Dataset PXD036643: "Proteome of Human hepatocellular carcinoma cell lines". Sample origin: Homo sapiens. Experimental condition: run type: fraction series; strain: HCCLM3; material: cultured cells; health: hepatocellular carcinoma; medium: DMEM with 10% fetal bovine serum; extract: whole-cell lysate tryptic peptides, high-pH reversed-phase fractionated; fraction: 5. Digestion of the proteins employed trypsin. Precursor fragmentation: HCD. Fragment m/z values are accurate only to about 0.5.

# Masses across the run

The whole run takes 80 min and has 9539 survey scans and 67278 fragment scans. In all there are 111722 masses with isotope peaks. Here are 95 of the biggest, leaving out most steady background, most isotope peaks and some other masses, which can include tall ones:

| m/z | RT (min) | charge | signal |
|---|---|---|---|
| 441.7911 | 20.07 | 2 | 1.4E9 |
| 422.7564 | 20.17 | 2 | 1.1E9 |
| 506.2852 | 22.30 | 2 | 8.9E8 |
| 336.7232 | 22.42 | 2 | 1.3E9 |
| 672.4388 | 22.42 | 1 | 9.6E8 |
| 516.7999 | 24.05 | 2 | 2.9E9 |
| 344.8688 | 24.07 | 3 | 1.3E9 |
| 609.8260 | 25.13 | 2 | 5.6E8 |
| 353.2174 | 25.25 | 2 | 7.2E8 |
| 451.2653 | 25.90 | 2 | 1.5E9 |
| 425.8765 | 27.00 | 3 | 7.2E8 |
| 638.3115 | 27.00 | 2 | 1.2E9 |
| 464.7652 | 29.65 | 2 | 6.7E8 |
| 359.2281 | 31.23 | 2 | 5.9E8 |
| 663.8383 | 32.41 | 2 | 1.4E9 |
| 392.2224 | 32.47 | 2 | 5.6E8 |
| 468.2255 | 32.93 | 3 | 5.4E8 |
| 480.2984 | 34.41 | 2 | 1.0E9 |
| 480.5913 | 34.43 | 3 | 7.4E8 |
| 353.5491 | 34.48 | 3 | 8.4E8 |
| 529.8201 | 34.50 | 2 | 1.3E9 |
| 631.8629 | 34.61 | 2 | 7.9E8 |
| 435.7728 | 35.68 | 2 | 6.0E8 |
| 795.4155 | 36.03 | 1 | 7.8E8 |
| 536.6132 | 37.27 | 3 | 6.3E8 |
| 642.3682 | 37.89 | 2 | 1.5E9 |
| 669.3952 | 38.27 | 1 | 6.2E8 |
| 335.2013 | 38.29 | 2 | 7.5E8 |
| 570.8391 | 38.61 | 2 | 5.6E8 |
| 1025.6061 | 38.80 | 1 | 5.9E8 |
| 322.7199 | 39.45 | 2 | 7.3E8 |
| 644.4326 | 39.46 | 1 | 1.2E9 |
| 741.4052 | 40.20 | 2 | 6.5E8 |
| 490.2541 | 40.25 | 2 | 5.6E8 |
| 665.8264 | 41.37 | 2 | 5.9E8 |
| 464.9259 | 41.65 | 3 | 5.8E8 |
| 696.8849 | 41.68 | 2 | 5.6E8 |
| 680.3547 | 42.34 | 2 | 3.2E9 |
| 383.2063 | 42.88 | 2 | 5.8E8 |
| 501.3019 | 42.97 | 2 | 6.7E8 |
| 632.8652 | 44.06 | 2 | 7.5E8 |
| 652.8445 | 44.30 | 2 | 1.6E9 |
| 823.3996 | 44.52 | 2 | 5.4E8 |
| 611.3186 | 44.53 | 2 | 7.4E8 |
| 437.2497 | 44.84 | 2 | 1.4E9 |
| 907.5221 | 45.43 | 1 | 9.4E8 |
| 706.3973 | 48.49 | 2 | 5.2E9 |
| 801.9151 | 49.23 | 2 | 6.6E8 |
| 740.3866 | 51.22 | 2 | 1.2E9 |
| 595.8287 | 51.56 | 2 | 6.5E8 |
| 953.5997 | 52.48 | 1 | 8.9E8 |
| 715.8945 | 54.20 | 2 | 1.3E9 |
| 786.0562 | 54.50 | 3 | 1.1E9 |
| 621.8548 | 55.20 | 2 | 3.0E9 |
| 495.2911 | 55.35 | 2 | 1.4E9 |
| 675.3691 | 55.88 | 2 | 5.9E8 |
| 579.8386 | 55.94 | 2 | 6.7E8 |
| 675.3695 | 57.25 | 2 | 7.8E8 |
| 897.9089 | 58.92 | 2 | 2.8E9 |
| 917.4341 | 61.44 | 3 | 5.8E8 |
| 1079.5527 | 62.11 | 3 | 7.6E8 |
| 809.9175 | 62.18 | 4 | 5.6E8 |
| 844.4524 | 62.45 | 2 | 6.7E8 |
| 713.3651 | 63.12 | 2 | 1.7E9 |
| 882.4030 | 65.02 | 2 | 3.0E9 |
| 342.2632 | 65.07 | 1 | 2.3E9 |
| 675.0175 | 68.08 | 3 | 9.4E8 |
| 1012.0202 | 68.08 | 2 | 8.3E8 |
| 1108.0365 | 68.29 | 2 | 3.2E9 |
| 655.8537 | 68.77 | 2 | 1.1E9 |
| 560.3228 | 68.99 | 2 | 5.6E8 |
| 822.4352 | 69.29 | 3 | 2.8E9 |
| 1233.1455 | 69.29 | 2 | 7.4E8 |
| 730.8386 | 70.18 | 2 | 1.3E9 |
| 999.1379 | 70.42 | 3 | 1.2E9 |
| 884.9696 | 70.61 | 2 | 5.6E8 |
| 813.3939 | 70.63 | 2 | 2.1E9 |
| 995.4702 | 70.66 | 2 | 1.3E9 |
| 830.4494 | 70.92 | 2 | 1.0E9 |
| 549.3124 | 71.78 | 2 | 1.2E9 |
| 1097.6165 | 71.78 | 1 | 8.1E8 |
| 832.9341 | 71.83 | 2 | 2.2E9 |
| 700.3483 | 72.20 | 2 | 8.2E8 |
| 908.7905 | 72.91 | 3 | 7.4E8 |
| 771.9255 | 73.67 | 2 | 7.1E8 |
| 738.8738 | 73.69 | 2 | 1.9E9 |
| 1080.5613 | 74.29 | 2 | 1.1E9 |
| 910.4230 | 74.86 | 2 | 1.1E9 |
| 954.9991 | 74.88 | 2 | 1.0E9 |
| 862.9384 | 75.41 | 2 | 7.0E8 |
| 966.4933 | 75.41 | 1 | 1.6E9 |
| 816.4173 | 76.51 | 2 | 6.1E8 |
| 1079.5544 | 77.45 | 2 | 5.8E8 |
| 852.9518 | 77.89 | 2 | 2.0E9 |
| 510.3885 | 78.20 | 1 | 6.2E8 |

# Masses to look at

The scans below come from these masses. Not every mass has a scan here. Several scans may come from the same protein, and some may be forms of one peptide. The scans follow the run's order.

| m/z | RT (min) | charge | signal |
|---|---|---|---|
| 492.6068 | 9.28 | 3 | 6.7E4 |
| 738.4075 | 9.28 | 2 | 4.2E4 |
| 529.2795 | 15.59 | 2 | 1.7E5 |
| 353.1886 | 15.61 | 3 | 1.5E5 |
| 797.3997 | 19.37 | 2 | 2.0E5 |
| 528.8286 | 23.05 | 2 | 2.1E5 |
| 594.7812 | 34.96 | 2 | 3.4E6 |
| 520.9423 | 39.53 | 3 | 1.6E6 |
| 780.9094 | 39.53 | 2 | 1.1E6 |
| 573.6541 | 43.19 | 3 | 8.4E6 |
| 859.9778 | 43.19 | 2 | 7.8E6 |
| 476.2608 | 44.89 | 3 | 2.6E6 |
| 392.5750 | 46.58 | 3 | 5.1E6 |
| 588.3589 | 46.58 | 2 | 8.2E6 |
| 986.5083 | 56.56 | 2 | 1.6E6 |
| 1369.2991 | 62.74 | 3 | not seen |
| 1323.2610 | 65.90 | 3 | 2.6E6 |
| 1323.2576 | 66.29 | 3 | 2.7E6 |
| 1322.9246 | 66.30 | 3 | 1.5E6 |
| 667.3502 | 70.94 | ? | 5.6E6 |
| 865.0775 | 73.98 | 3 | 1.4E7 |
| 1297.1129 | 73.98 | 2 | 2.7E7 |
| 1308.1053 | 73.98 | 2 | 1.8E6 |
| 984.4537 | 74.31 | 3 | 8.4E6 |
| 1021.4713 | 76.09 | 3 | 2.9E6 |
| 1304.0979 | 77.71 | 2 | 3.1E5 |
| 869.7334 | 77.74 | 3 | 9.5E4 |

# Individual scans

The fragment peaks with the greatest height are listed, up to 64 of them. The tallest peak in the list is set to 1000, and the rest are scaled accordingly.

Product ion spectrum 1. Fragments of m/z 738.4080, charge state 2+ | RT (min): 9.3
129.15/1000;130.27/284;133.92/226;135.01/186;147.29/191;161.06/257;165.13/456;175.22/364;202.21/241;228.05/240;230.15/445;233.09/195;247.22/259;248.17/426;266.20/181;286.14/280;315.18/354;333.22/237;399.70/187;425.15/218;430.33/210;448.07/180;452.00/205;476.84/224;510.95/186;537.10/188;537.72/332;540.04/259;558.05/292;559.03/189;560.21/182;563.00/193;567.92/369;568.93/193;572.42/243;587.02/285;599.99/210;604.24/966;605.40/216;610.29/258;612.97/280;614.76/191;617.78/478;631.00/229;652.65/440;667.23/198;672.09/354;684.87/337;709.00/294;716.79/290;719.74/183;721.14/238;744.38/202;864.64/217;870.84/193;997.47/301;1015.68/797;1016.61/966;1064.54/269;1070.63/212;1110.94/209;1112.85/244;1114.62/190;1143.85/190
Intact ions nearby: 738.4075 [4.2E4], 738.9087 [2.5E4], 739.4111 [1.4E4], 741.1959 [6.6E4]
Ions assigned: 248.17 is y2, 604.24 is y6, 1015.68 is y10, 1143.85 is y11, 572.42 is y11++, 175.22 is b2, 333.22 is b4, 558.05 is b6, 744.38 is b8, 1070.63 is b11, 129.15 is y1-H2O, 315.18 is b4-H2O, 605.40 is y6 M+1
Suggested sequence: SSGTKPSVKPTSATK
Certainty: almost certain, 99%
Protein: Zinc finger protein 638 (ZNF638, Q14966)

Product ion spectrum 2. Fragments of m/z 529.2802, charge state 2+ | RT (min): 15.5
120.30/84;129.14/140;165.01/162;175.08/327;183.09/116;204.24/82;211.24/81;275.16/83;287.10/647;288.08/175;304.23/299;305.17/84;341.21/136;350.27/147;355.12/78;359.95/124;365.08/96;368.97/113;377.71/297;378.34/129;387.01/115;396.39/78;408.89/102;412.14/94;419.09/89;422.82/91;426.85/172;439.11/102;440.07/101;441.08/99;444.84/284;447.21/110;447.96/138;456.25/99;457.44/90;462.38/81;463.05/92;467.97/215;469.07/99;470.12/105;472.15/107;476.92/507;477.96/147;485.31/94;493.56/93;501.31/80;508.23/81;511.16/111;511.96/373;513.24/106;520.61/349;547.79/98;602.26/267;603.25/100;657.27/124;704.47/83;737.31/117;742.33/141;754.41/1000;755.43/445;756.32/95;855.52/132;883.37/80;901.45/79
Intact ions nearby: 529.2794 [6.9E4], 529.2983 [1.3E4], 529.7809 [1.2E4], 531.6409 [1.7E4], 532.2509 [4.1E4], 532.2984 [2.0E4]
Ions assigned: 175.08 is y1, 456.25 is y4, 513.24 is y5, 657.27 is y7, 754.41 is y8, 377.71 is y8++, 304.23 is b2, 602.26 is b6, 883.37 is b9, 341.21 is y3-H2O, 737.31 is y8-NH3, 287.10 is b2-NH3, 520.61 is precursor-H2O++, 603.25 is b6 M+1, 755.43 is y8 M+1
Suggested sequence: FRPGSGPPSR
Certainty: almost certain, 99%
Protein: ATP-dependent RNA helicase DHX33 (DHX33, Q9H6R0)

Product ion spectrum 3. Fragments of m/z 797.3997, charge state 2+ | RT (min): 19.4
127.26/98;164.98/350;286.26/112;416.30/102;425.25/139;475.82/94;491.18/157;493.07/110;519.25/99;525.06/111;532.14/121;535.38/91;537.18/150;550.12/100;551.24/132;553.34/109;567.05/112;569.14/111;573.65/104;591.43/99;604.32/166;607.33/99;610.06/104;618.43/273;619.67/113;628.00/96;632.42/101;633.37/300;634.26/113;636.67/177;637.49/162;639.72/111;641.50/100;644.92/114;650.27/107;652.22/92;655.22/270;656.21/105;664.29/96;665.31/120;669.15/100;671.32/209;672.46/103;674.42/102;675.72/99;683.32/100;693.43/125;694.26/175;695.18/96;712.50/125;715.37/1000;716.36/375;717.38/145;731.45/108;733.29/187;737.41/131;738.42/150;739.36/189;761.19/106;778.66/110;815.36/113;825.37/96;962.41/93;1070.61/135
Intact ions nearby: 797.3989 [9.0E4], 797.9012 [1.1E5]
Ions assigned: none
Suggested sequence: not identified

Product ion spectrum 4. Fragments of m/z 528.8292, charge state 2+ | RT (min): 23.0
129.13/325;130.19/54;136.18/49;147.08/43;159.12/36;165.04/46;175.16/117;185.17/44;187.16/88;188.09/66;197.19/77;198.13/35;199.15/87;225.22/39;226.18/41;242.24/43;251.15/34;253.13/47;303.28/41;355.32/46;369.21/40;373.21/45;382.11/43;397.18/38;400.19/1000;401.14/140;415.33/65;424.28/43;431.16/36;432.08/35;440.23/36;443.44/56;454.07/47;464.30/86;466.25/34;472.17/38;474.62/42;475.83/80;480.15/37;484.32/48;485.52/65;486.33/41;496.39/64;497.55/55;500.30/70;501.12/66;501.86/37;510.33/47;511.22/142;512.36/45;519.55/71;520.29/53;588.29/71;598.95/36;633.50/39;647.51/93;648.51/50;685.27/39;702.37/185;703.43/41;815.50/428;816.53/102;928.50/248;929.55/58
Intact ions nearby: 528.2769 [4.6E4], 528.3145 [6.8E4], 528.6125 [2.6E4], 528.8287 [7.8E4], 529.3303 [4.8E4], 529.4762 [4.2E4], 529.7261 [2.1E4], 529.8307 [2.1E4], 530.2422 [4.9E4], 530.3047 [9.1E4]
Ions assigned: 175.16 is y1, 373.21 is y3, 251.15 is y4++, 588.29 is y5, 702.37 is y6, 815.50 is y7, 928.50 is y8, 242.24 is b2, 355.32 is b3, 484.32 is y4-NH3, 225.22 is b2-NH3, 703.43 is y6 M+1, 816.53 is y7 M+1, 929.55 is y8 M+1
Suggested sequence: KLLNSQVVR
Certainty: almost certain, 99%
Protein: DNA repair and recombination protein RAD54B (RAD54B, Q9Y620)

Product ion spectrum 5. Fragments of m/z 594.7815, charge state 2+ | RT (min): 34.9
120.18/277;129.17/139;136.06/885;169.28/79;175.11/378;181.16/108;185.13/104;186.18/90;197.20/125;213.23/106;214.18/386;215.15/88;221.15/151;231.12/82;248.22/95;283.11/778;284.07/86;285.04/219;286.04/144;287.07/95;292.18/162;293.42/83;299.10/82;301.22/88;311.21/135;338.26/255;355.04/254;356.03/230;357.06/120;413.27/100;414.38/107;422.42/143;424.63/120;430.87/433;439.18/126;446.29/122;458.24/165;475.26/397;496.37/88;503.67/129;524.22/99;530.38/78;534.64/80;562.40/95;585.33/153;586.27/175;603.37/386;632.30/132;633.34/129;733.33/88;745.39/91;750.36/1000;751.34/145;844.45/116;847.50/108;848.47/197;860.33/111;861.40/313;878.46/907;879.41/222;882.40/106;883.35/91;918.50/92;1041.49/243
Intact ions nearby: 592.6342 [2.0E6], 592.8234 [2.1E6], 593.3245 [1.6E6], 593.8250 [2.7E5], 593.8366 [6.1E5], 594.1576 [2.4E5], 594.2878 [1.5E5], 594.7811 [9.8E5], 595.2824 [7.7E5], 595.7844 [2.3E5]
Ions assigned: 175.11 is y1, 338.26 is y2, 475.26 is y3, 603.37 is y4, 750.36 is y5, 878.46 is y6, 1041.49 is y7, 311.21 is b2, 439.18 is b3, 458.24 is y3-NH3, 733.33 is y5-NH3, 861.40 is y6-NH3, 283.11 is a2, 136.06 is imm(Y), 751.34 is y5 M+1, 879.41 is y6 M+1
Suggested sequence: FYQFQHYR
Certainty: almost certain, 99%
Protein: Exosome RNA helicase MTR4 (MTREX, P42285)

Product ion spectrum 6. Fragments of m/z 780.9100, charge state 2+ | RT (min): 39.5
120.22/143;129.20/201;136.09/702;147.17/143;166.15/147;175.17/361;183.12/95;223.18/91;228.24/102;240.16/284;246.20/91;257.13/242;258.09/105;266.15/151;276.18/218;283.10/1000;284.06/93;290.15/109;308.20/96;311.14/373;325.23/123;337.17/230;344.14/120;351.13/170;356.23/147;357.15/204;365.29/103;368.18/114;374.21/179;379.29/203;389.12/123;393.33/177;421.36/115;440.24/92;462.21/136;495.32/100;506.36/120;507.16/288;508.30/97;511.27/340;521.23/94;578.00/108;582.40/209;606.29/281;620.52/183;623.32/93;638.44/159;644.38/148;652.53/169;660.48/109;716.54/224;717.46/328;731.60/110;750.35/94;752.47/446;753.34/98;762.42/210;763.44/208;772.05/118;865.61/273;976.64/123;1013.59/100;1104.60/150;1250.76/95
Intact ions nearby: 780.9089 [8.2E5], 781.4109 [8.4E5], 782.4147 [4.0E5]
Ions assigned: 147.17 is y1, 246.20 is y2, 374.21 is y3, 511.27 is y4, 582.40 is y5, 752.47 is y7, 865.61 is y8, 1250.76 is y11, 311.14 is b2, 440.24 is b3, 129.20 is y1-H2O, 228.24 is y2-H2O, 356.23 is y3-H2O, 1104.60 is y10-NH3, 283.10 is a2, 772.05 is precursor-H2O++, 136.09 is imm(Y), 753.34 is y7 M+1
Suggested sequence: FYEQQLGLAHQVK
Certainty: almost certain, 99%
Protein: Tetratricopeptide repeat protein 28 (TTC28, Q96AY4)

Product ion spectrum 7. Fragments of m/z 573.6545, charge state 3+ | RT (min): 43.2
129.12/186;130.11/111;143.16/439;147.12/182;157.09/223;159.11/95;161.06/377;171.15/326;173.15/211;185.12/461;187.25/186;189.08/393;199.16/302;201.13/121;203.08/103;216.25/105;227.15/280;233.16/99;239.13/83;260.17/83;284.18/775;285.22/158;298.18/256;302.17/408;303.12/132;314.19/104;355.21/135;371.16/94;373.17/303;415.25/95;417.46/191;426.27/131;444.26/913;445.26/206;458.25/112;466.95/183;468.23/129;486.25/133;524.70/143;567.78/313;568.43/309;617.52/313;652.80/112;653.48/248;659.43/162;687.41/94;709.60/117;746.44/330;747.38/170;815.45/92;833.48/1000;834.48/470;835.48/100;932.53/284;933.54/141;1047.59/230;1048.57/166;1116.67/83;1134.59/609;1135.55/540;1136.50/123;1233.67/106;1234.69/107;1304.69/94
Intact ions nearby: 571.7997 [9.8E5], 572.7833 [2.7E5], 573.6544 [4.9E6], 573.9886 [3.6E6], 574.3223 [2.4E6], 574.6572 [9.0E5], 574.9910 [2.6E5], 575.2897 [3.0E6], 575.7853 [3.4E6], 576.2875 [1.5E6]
Ions assigned: 147.12 is y1, 260.17 is y2, 444.26 is y4, 659.43 is y6, 746.44 is y7, 833.48 is y8, 417.46 is y8++, 932.53 is y9, 466.95 is y9++, 1047.59 is y10, 524.70 is y10++, 1134.59 is y11, 1233.67 is y12, 617.52 is y12++, 1304.69 is y13, 652.80 is y13++, 709.60 is y14++, 189.08 is b2, 302.17 is b3, 415.25 is b4, 486.25 is b5, 129.12 is y1-H2O, 426.27 is y4-H2O, 815.45 is y8-H2O, 171.15 is b2-H2O, 284.18 is b3-H2O, 468.23 is b5-H2O, 161.06 is a2, 445.26 is y4 M+1, 747.38 is y7 M+1, 834.48 is y8 M+1, 933.54 is y9 M+1, 1048.57 is y10 M+1, 1135.55 is y11 M+1
Suggested sequence: TSILAVSDVSSSKPSIK
Certainty: almost certain, 99%
Protein: Zinc finger protein 638 (ZNF638, Q14966)

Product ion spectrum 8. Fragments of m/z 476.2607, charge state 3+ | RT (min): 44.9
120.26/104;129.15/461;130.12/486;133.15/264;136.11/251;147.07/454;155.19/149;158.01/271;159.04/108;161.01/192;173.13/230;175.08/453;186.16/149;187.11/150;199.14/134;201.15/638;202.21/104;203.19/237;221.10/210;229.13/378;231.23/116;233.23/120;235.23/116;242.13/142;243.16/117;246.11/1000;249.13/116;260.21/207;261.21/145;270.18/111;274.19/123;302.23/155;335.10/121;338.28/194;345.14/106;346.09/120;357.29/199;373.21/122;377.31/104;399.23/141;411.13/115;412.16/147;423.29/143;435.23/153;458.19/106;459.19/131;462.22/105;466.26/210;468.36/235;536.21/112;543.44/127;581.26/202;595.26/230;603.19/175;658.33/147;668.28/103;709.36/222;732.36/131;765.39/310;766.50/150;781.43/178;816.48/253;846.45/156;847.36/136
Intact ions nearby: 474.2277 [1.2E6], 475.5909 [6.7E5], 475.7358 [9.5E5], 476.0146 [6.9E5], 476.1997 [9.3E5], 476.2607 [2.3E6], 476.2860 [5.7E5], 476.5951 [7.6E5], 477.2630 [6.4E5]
Ions assigned: 147.07 is y1, 260.21 is y2, 373.21 is y3, 543.44 is y5, 658.33 is y6, 816.48 is y8, 274.19 is b2, 668.28 is b6, 129.15 is y1-H2O, 242.13 is y2-H2O, 246.11 is a2, 468.36 is y4-H2O or y9-H2O++
Suggested sequence: C(cam)ITVHGTN(deam)GLLIK
Certainty: almost certain, 98%
Protein: Cell surface hyaluronidase CEMIP2 (CEMIP2, Q9UHN6)

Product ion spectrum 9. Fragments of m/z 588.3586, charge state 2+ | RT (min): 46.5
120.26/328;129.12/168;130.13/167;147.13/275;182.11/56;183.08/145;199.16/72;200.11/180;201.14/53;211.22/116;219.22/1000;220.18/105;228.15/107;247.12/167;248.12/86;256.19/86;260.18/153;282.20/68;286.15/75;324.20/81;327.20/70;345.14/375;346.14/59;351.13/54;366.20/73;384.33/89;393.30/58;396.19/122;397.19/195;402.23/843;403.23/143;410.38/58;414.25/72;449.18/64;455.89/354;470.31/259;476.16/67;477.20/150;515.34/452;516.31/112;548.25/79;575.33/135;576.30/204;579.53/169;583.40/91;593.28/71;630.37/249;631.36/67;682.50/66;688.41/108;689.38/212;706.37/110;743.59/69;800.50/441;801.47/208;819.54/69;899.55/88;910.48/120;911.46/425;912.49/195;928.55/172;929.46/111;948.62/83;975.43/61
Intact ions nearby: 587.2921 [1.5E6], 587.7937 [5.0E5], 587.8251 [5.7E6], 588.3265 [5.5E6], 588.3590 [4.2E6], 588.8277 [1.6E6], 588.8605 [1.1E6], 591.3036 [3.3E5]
Ions assigned: 147.13 is y1, 260.18 is y2, 470.31 is y4, 583.40 is y5, 682.50 is y6, 819.54 is y7, 410.38 is y7++, 948.62 is y8, 228.15 is b2, 593.28 is b5, 706.37 is b6, 402.23 is b7++, 129.12 is y1-H2O, 211.22 is b2-NH3, 476.16 is b4-H2O, 477.20 is b4-NH3, 575.33 is b5-H2O, 576.30 is b5-NH3, 688.41 is b6-H2O, 689.38 is b6-NH3, 899.55 is b8-NH3, 200.11 is a2, 515.34 is b9++ or y9-H2O++, 579.53 is precursor-H2O++
Suggested sequence: QVEHVLPLLK
Certainty: almost certain, 99%
Protein: Exosome RNA helicase MTR4 (MTREX, P42285)

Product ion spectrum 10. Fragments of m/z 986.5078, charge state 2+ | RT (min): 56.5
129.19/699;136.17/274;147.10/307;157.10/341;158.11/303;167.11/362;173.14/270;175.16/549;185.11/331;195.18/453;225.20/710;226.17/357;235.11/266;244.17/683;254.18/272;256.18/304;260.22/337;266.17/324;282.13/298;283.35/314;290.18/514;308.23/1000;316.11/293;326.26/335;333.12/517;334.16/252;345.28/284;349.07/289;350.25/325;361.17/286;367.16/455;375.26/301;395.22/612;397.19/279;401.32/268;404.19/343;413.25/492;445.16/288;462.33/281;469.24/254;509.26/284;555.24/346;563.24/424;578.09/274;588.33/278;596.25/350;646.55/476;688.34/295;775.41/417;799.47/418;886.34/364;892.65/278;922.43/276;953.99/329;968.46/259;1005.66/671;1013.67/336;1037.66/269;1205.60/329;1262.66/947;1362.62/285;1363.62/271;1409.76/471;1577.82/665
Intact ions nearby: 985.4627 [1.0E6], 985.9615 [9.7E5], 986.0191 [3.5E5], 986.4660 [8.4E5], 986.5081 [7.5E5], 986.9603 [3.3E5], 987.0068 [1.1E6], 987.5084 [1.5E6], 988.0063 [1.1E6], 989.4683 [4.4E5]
Ions assigned: 175.16 is y1, 361.17 is y3, 462.33 is y4, 775.41 is y7, 1005.66 is y9, 1205.60 is y11, 1262.66 is y12, 1409.76 is y13, 1577.82 is y15, 308.23 is b3, 395.22 is b4, 563.24 is b6, 157.10 is y1-H2O, 445.16 is y4-NH3, 892.65 is y17-H2O++, 290.18 is b3-H2O
Suggested sequence: LGHSPAFGSITETIVTGER
Certainty: almost certain, 99%
Protein: Leucine-rich repeat transmembrane protein FLRT3 (FLRT3, Q9NZU0)

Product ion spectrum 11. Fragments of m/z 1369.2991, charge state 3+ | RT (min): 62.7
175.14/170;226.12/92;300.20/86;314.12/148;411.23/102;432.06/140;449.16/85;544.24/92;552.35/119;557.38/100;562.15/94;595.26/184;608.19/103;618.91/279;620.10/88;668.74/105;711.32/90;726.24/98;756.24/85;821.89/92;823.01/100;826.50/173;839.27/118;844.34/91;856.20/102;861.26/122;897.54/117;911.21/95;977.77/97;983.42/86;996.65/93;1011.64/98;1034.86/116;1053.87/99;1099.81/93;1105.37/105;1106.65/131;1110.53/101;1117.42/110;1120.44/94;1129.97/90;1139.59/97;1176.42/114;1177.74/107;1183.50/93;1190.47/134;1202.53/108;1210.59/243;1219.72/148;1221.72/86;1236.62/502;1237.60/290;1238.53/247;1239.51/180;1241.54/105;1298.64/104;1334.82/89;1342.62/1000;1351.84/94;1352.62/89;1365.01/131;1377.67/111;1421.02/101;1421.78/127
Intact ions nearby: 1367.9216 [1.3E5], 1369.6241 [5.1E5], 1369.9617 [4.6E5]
Ions assigned: 175.14 is y1, 449.16 is y3, 711.32 is y5, 826.50 is y6, 897.54 is y7, 1139.59 is y9, 1236.62 is y10, 618.91 is y10++, 595.26 is b5, 726.24 is b6, 1110.53 is b9, 1210.59 is a10, 1237.60 is y10 M+1
Suggested sequence: RGSMYMQQQQPLLSTQDFNMAADIDPQNADVYHHR
Certainty: highly likely, 90%
Protein: Mitochondrial import receptor subunit TOM70 (TOMM70, O94826)

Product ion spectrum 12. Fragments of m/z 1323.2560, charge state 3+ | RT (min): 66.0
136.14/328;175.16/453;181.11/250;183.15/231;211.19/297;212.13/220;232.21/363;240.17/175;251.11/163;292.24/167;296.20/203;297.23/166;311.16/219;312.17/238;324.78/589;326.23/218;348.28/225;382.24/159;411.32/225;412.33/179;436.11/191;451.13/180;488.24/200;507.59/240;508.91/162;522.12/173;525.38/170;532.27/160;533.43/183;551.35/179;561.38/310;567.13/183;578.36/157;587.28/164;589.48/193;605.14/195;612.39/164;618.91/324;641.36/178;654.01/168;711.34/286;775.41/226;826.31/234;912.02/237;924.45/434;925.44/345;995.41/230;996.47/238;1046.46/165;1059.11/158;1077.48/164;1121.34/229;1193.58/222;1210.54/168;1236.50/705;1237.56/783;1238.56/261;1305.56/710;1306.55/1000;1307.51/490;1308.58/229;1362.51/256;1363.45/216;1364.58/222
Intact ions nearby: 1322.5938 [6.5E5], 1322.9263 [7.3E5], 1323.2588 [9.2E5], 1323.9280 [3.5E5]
Ions assigned: 175.16 is y1, 312.17 is y2, 612.39 is y4, 711.34 is y5, 826.31 is y6, 1236.50 is y10, 618.91 is y10++, 924.45 is y24+++, 292.24 is b3, 136.14 is imm(Y)
Suggested sequence: GSM(ox)YMQQQQPLLSTQDFNMAADIDPQNADVYHHR with an M+2 precursor
Certainty: less likely, 10%
Alternative assignments: GSMYMQQQQPLLSTQDFNM(ox)AADIDPQNADVYHHR with an M+2 precursor - less likely, 10%; GSMYM(ox)QQQQPLLSTQDFNMAADIDPQNADVYHHR with an M+2 precursor - less likely, 5%
The site of the modification is ambiguous.
Protein: Mitochondrial import receptor subunit TOM70 (TOMM70, O94826), if the peptide is right

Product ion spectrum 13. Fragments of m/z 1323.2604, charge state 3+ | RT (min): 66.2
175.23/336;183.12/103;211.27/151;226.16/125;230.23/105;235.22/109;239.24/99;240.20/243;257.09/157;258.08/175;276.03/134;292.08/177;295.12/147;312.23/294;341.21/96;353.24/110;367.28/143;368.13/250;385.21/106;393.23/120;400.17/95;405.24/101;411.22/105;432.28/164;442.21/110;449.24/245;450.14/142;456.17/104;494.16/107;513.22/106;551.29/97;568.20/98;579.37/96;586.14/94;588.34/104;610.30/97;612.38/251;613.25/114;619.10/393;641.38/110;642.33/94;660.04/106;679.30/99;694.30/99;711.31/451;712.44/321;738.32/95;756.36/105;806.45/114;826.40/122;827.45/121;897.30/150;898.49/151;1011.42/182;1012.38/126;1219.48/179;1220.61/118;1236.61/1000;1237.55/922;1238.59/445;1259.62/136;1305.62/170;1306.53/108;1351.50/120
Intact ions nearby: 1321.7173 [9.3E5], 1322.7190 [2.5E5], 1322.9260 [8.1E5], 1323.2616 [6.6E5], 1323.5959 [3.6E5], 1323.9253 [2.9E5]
Ions assigned: 175.23 is y1, 312.23 is y2, 449.24 is y3, 612.38 is y4, 711.31 is y5, 826.40 is y6, 897.30 is y7, 1011.42 is y8, 1236.61 is y10, 619.10 is y10++, 1351.50 is y11, 276.03 is b3, 586.14 is b5, 295.12 is y2-NH3, 432.28 is y3-NH3, 694.30 is y5-NH3, 1219.48 is y10-NH3, 258.08 is b3-H2O, 568.20 is b5-H2O, 411.22 is a4, 613.25 is y4 M+1, 1012.38 is y8 M+1, 1220.61 is y10-NH3 M+1, 1237.55 is y10 M+1
Suggested sequence: GSMYM(ox)QQQQPLLSTQDFNMAADIDPQNADVYHHR with an M+2 precursor
Certainty: more likely than not, 70%
Alternative assignments: GSMYMQQQQPLLSTQDFNM(ox)AADIDPQNADVYHHR with an M+2 precursor - less likely, 15%
The site of the modification is ambiguous.
Protein: Mitochondrial import receptor subunit TOM70 (TOMM70, O94826)

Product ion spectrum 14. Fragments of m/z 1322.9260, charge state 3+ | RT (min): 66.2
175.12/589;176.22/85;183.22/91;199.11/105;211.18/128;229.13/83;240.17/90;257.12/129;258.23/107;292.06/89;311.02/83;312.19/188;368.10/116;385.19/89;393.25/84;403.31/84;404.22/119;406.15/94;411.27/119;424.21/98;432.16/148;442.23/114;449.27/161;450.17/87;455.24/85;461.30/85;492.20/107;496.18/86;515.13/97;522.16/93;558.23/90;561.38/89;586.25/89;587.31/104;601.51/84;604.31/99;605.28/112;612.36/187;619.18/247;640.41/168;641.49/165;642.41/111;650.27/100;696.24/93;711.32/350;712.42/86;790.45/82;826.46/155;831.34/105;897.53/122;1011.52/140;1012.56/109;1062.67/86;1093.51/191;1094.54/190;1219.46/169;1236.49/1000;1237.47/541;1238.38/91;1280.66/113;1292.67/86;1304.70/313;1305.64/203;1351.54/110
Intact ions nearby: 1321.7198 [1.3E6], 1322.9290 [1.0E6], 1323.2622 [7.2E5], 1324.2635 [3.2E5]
Ions assigned: 175.12 is y1, 312.19 is y2, 449.27 is y3, 612.36 is y4, 711.32 is y5, 826.46 is y6, 897.53 is y7, 1011.52 is y8, 1236.49 is y10, 1351.54 is y11, 790.45 is y13++, 292.06 is b3, 455.24 is b4, 586.25 is b5, 696.24 is b6-H2O, 558.23 is a5, 712.42 is y5 M+1, 1012.56 is y8 M+1, 1237.47 is y10 M+1
Suggested sequence: GSM(ox)YMQQQQPLLSTQDFNMAADIDPQNADVYHHR with an M+1 precursor
Certainty: about even, 60%
Alternative assignments: GSMYMQQQQPLLSTQDFNM(ox)AADIDPQNADVYHHR with an M+1 precursor - less likely, 15%; GSMYM(ox)QQQQPLLSTQDFNMAADIDPQNADVYHHR with an M+1 precursor - less likely, 10%
The site of the modification is ambiguous.
Protein: Mitochondrial import receptor subunit TOM70 (TOMM70, O94826)

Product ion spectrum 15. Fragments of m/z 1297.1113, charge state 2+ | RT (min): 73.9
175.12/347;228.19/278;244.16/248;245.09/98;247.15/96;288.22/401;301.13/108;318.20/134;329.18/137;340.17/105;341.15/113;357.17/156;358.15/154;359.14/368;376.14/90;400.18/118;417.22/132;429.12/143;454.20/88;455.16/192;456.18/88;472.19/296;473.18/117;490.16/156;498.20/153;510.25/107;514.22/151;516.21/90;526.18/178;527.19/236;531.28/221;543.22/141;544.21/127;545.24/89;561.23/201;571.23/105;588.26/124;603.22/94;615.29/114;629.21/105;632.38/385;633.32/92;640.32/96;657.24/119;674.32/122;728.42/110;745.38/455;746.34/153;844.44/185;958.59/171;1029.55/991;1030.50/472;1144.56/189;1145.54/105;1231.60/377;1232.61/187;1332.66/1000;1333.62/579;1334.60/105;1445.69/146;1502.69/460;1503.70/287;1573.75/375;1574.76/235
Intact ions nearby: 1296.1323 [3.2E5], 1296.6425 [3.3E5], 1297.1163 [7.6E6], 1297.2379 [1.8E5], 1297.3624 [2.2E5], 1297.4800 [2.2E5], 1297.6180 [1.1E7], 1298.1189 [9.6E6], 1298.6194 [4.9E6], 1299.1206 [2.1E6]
Ions assigned: 175.12 is y1, 288.22 is y2, 417.22 is y3, 531.28 is y4, 632.38 is y5, 745.38 is y6, 844.44 is y7, 958.59 is y8, 1029.55 is y9, 1144.56 is y10, 1231.60 is y11, 1332.66 is y12, 1445.69 is y13, 1502.69 is y14, 1573.75 is y15, 228.19 is b2, 357.17 is b3, 472.19 is b4, 603.22 is b5, 674.32 is b6, 400.18 is y3-NH3, 514.22 is y4-NH3, 615.29 is y5-NH3, 728.42 is y6-NH3, 340.17 is b3-NH3, 454.20 is b4-H2O, 455.16 is b4-NH3, 657.24 is b6-NH3, 329.18 is a3, 473.18 is b4 M+1, 633.32 is y5 M+1, 746.34 is y6 M+1, 1030.50 is y9 M+1, 1145.54 is y10 M+1, 1232.61 is y11 M+1, 1333.62 is y12 M+1, 1503.70 is y14 M+1, 1574.76 is y15 M+1
Suggested sequence: LNEDMAC(cam)SVAGITSDANVLTNELR
Certainty: almost certain, 99%
Protein: Proteasome subunit alpha type-4 (PSMA4, P25789)

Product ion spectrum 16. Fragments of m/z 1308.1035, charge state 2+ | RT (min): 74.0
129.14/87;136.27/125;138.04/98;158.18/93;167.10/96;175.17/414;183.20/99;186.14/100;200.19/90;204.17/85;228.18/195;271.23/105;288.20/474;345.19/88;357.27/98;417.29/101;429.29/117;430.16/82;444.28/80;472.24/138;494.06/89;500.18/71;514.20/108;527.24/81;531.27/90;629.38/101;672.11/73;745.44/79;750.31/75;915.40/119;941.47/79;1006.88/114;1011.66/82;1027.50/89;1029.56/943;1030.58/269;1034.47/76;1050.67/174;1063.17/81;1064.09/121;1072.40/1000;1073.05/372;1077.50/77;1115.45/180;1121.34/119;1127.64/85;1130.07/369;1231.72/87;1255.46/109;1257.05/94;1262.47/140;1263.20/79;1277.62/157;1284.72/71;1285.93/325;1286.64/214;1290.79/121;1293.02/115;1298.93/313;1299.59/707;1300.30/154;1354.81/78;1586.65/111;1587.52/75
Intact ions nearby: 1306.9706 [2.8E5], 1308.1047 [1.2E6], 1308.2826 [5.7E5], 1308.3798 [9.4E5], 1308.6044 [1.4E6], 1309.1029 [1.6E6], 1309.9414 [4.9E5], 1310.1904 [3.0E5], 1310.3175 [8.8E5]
Ions assigned: 175.17 is y1, 288.20 is y2, 417.29 is y3, 531.27 is y4, 745.44 is y6, 1029.56 is y9, 1354.81 is y12, 1072.40 is y20++, 1130.07 is y21++, 228.18 is b2, 357.27 is b3, 472.24 is b4, 1586.65 is b15, 158.18 is y1-NH3, 271.23 is y2-NH3, 514.20 is y4-NH3, 941.47 is y8-NH3, 1011.66 is y9-H2O, 200.19 is a2, 444.28 is a4, 1299.59 is precursor-H2O++, 1030.58 is y9 M+1, 1587.52 is b15 M+1
Suggested sequence: LNEDMAC(cam)SVAGITSDANVLTNELR with a sodium ion in place of a proton (+21.982 Da) (unlocalised)
Certainty: about even, 40%
Protein: Proteasome subunit alpha type-4 (PSMA4, P25789), if the peptide is right

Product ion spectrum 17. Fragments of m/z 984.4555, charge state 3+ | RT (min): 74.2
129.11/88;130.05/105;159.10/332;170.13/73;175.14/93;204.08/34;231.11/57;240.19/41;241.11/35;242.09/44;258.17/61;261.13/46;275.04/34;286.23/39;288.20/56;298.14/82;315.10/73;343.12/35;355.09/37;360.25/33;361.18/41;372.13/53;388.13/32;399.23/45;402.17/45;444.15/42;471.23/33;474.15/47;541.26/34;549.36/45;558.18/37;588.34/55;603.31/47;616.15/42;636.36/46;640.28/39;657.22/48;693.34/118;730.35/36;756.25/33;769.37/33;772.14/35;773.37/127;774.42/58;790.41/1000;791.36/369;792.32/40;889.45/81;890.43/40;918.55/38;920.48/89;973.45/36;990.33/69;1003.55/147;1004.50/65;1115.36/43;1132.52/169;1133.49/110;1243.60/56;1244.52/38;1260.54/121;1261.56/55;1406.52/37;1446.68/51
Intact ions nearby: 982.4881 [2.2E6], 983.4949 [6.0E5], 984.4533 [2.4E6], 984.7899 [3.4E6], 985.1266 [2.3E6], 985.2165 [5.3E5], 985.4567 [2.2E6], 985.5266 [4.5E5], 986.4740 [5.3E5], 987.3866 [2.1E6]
Ions assigned: 175.14 is y1, 288.20 is y2, 402.17 is y4, 549.36 is y5, 636.36 is y6, 693.34 is y7, 790.41 is y8, 889.45 is y9, 1003.55 is y10, 1132.52 is y11, 1446.68 is y13, 474.15 is b4, 603.31 is b5, 990.33 is b8, 1406.52 is b11, 1243.60 is y12-NH3, 773.37 is y14++ or y8-NH3, 1260.54 is y12 or b10-NH3, 159.10 is imm(W), 791.36 is y8 M+1, 890.43 is y9 M+1, 1004.50 is y10 M+1, 1133.49 is y11 M+1, 1244.52 is y12-NH3 M+1
Suggested sequence: SEKEEC(cam)NLWTEVWQENVPGSFGGIR
Certainty: almost certain, 99%
Protein: Proteasome adapter and scaffold protein ECM29 (ECPAS, Q5VYK3)

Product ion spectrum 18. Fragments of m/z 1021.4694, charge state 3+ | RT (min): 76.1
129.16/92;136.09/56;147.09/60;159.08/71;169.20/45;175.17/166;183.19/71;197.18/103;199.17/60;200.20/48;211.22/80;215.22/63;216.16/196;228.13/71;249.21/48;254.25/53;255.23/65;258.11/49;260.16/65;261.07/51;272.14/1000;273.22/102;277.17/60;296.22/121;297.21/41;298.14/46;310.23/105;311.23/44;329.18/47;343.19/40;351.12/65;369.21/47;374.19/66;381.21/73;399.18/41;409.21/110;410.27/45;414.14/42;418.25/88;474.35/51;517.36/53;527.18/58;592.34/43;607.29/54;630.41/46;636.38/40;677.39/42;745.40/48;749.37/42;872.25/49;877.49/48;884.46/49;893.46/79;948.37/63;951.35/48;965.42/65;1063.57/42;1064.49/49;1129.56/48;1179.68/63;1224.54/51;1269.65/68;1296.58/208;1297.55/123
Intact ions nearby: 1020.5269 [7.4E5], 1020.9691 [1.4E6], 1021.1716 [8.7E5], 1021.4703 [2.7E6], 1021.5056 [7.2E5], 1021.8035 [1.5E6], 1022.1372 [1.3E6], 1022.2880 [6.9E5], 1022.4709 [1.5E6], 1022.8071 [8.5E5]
Ions assigned: 147.09 is y1, 592.34 is y5, 1269.65 is y11, 216.16 is b2, 329.18 is b3, 1179.68 is b21++, 129.16 is y1-H2O, 228.13 is y2-H2O, 399.18 is b4-NH3
Suggested sequence: TNISDEESEQATEM(ox)LVHNAQNLMQSVK
Certainty: more likely than not, 80%
Protein: Vinculin (VCL, P18206), if the peptide is right

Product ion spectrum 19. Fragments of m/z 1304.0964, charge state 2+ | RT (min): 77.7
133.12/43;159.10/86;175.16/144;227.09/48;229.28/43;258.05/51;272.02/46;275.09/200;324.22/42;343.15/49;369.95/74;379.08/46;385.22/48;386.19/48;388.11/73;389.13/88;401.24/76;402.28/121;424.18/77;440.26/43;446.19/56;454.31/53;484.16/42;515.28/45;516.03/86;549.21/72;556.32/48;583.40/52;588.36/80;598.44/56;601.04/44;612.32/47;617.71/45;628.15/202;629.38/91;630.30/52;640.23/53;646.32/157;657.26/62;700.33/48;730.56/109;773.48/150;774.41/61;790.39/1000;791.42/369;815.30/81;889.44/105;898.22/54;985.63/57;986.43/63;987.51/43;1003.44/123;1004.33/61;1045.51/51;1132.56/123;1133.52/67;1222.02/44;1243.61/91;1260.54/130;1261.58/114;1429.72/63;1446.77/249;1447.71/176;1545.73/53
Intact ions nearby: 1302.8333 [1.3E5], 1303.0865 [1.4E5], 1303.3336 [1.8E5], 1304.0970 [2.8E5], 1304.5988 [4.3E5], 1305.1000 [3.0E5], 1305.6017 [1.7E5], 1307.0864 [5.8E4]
Compared with scan 17, the neutral mass is about 344.17 Da lighter. The peaks in common include scan 17's y1, y4, y5, y8, y9, y10, y11 and y13. Moved by the same mass: that scan's b8 to 646.32 (b5 here).
Ions assigned: 175.16 is y1, 402.28 is y4, 549.21 is y5, 790.39 is y8, 889.44 is y9, 1003.44 is y10, 1132.56 is y11, 1260.54 is y12, 1446.77 is y13, 1545.73 is y14, 646.32 is b5, 385.22 is y4-NH3, 985.63 is y10-H2O, 986.43 is y10-NH3, 1243.61 is y12-NH3, 1429.72 is y13-NH3, 401.24 is b3-H2O, 515.28 is b4-H2O, 516.03 is b4-NH3, 628.15 is b5-H2O, 815.30 is b6-NH3, 1045.51 is b8-NH3, 773.48 is y14++ or y8-NH3, 159.10 is imm(W), 791.42 is y8 M+1, 987.51 is y10-NH3 M+1, 1004.33 is y10 M+1, 1261.58 is y12 M+1, 1447.71 is y13 M+1
Suggested sequence: EEC(cam)NLWTEVWQENVPGSFGGIR
Certainty: almost certain, 99%
Protein: Proteasome adapter and scaffold protein ECM29 (ECPAS, Q5VYK3)

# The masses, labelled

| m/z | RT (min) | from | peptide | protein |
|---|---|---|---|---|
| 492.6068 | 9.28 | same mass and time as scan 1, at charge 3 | SSGTKPSVKPTSATK | ZNF638 |
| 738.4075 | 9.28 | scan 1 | SSGTKPSVKPTSATK | ZNF638 |
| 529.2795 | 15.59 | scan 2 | FRPGSGPPSR | DHX33 |
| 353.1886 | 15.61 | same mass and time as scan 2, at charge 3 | FRPGSGPPSR | DHX33 |
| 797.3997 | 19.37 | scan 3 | no label | - |
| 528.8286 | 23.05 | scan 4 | KLLNSQVVR | RAD54B |
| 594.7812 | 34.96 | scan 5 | FYQFQHYR | MTREX |
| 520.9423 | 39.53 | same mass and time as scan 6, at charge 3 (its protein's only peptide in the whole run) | FYEQQLGLAHQVK | TTC28 (rests on one peptide) |
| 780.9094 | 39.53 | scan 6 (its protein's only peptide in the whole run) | FYEQQLGLAHQVK | TTC28 (rests on one peptide) |
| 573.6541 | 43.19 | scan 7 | TSILAVSDVSSSKPSIK | ZNF638 |
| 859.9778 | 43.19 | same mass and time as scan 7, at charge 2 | TSILAVSDVSSSKPSIK | ZNF638 |
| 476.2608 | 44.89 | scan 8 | C(cam)ITVHGTN(deam)GLLIK | CEMIP2 |
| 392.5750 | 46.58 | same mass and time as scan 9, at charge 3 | QVEHVLPLLK | MTREX |
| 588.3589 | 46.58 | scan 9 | QVEHVLPLLK | MTREX |
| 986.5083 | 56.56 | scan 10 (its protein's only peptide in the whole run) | LGHSPAFGSITETIVTGER | FLRT3 (rests on one peptide) |
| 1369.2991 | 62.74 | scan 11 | RGSMYMQQQQPLLSTQDFNMAADIDPQNADVYHHR | TOMM70 |
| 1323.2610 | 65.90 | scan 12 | GSM(ox)YMQQQQPLLSTQDFNMAADIDPQNADVYHHR with an M+2 precursor (only a guess) | TOMM70, if the peptide is right |
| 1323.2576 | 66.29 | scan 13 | GSMYM(ox)QQQQPLLSTQDFNMAADIDPQNADVYHHR with an M+2 precursor (site uncertain) | TOMM70 |
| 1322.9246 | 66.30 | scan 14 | GSM(ox)YMQQQQPLLSTQDFNMAADIDPQNADVYHHR with an M+1 precursor (site uncertain) | TOMM70 |
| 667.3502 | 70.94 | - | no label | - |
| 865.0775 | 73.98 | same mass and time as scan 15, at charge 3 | LNEDMAC(cam)SVAGITSDANVLTNELR | PSMA4 |
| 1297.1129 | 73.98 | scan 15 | LNEDMAC(cam)SVAGITSDANVLTNELR | PSMA4 |
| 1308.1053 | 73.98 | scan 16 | LNEDMAC(cam)SVAGITSDANVLTNELR with a sodium ion in place of a proton (+21.982 Da) (unlocalised) (only a guess) | PSMA4, if the peptide is right |
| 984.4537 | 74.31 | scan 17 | SEKEEC(cam)NLWTEVWQENVPGSFGGIR | ECPAS |
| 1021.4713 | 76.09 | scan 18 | TNISDEESEQATEM(ox)LVHNAQNLMQSVK (uncertain) | VCL, if the peptide is right |
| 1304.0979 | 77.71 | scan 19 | EEC(cam)NLWTEVWQENVPGSFGGIR | ECPAS |
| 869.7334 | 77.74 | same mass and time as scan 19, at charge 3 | EEC(cam)NLWTEVWQENVPGSFGGIR | ECPAS |

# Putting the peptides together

- Scans 1 and 7: 2 peptides of Zinc finger protein 638 (ZNF638, Q14966). These scans cover residues 613-627 and 1379-1395 of its 1978 residues.
- Scans 5 and 9: 2 peptides of Exosome RNA helicase MTR4 (MTREX, P42285). These scans cover residues 440-449 and 589-596 of its 1042 residues.
- Scans 11, 13 and 14: 2 peptides of Mitochondrial import receptor subunit TOM70 (TOMM70, O94826). These scans cover residues 373-407 of its 608 residues. Scan 12 may belong here too.
- Scans 17 and 19: 2 peptides of Proteasome adapter and scaffold protein ECM29 (ECPAS, Q5VYK3). These scans cover residues 1498-1522 of its 1845 residues.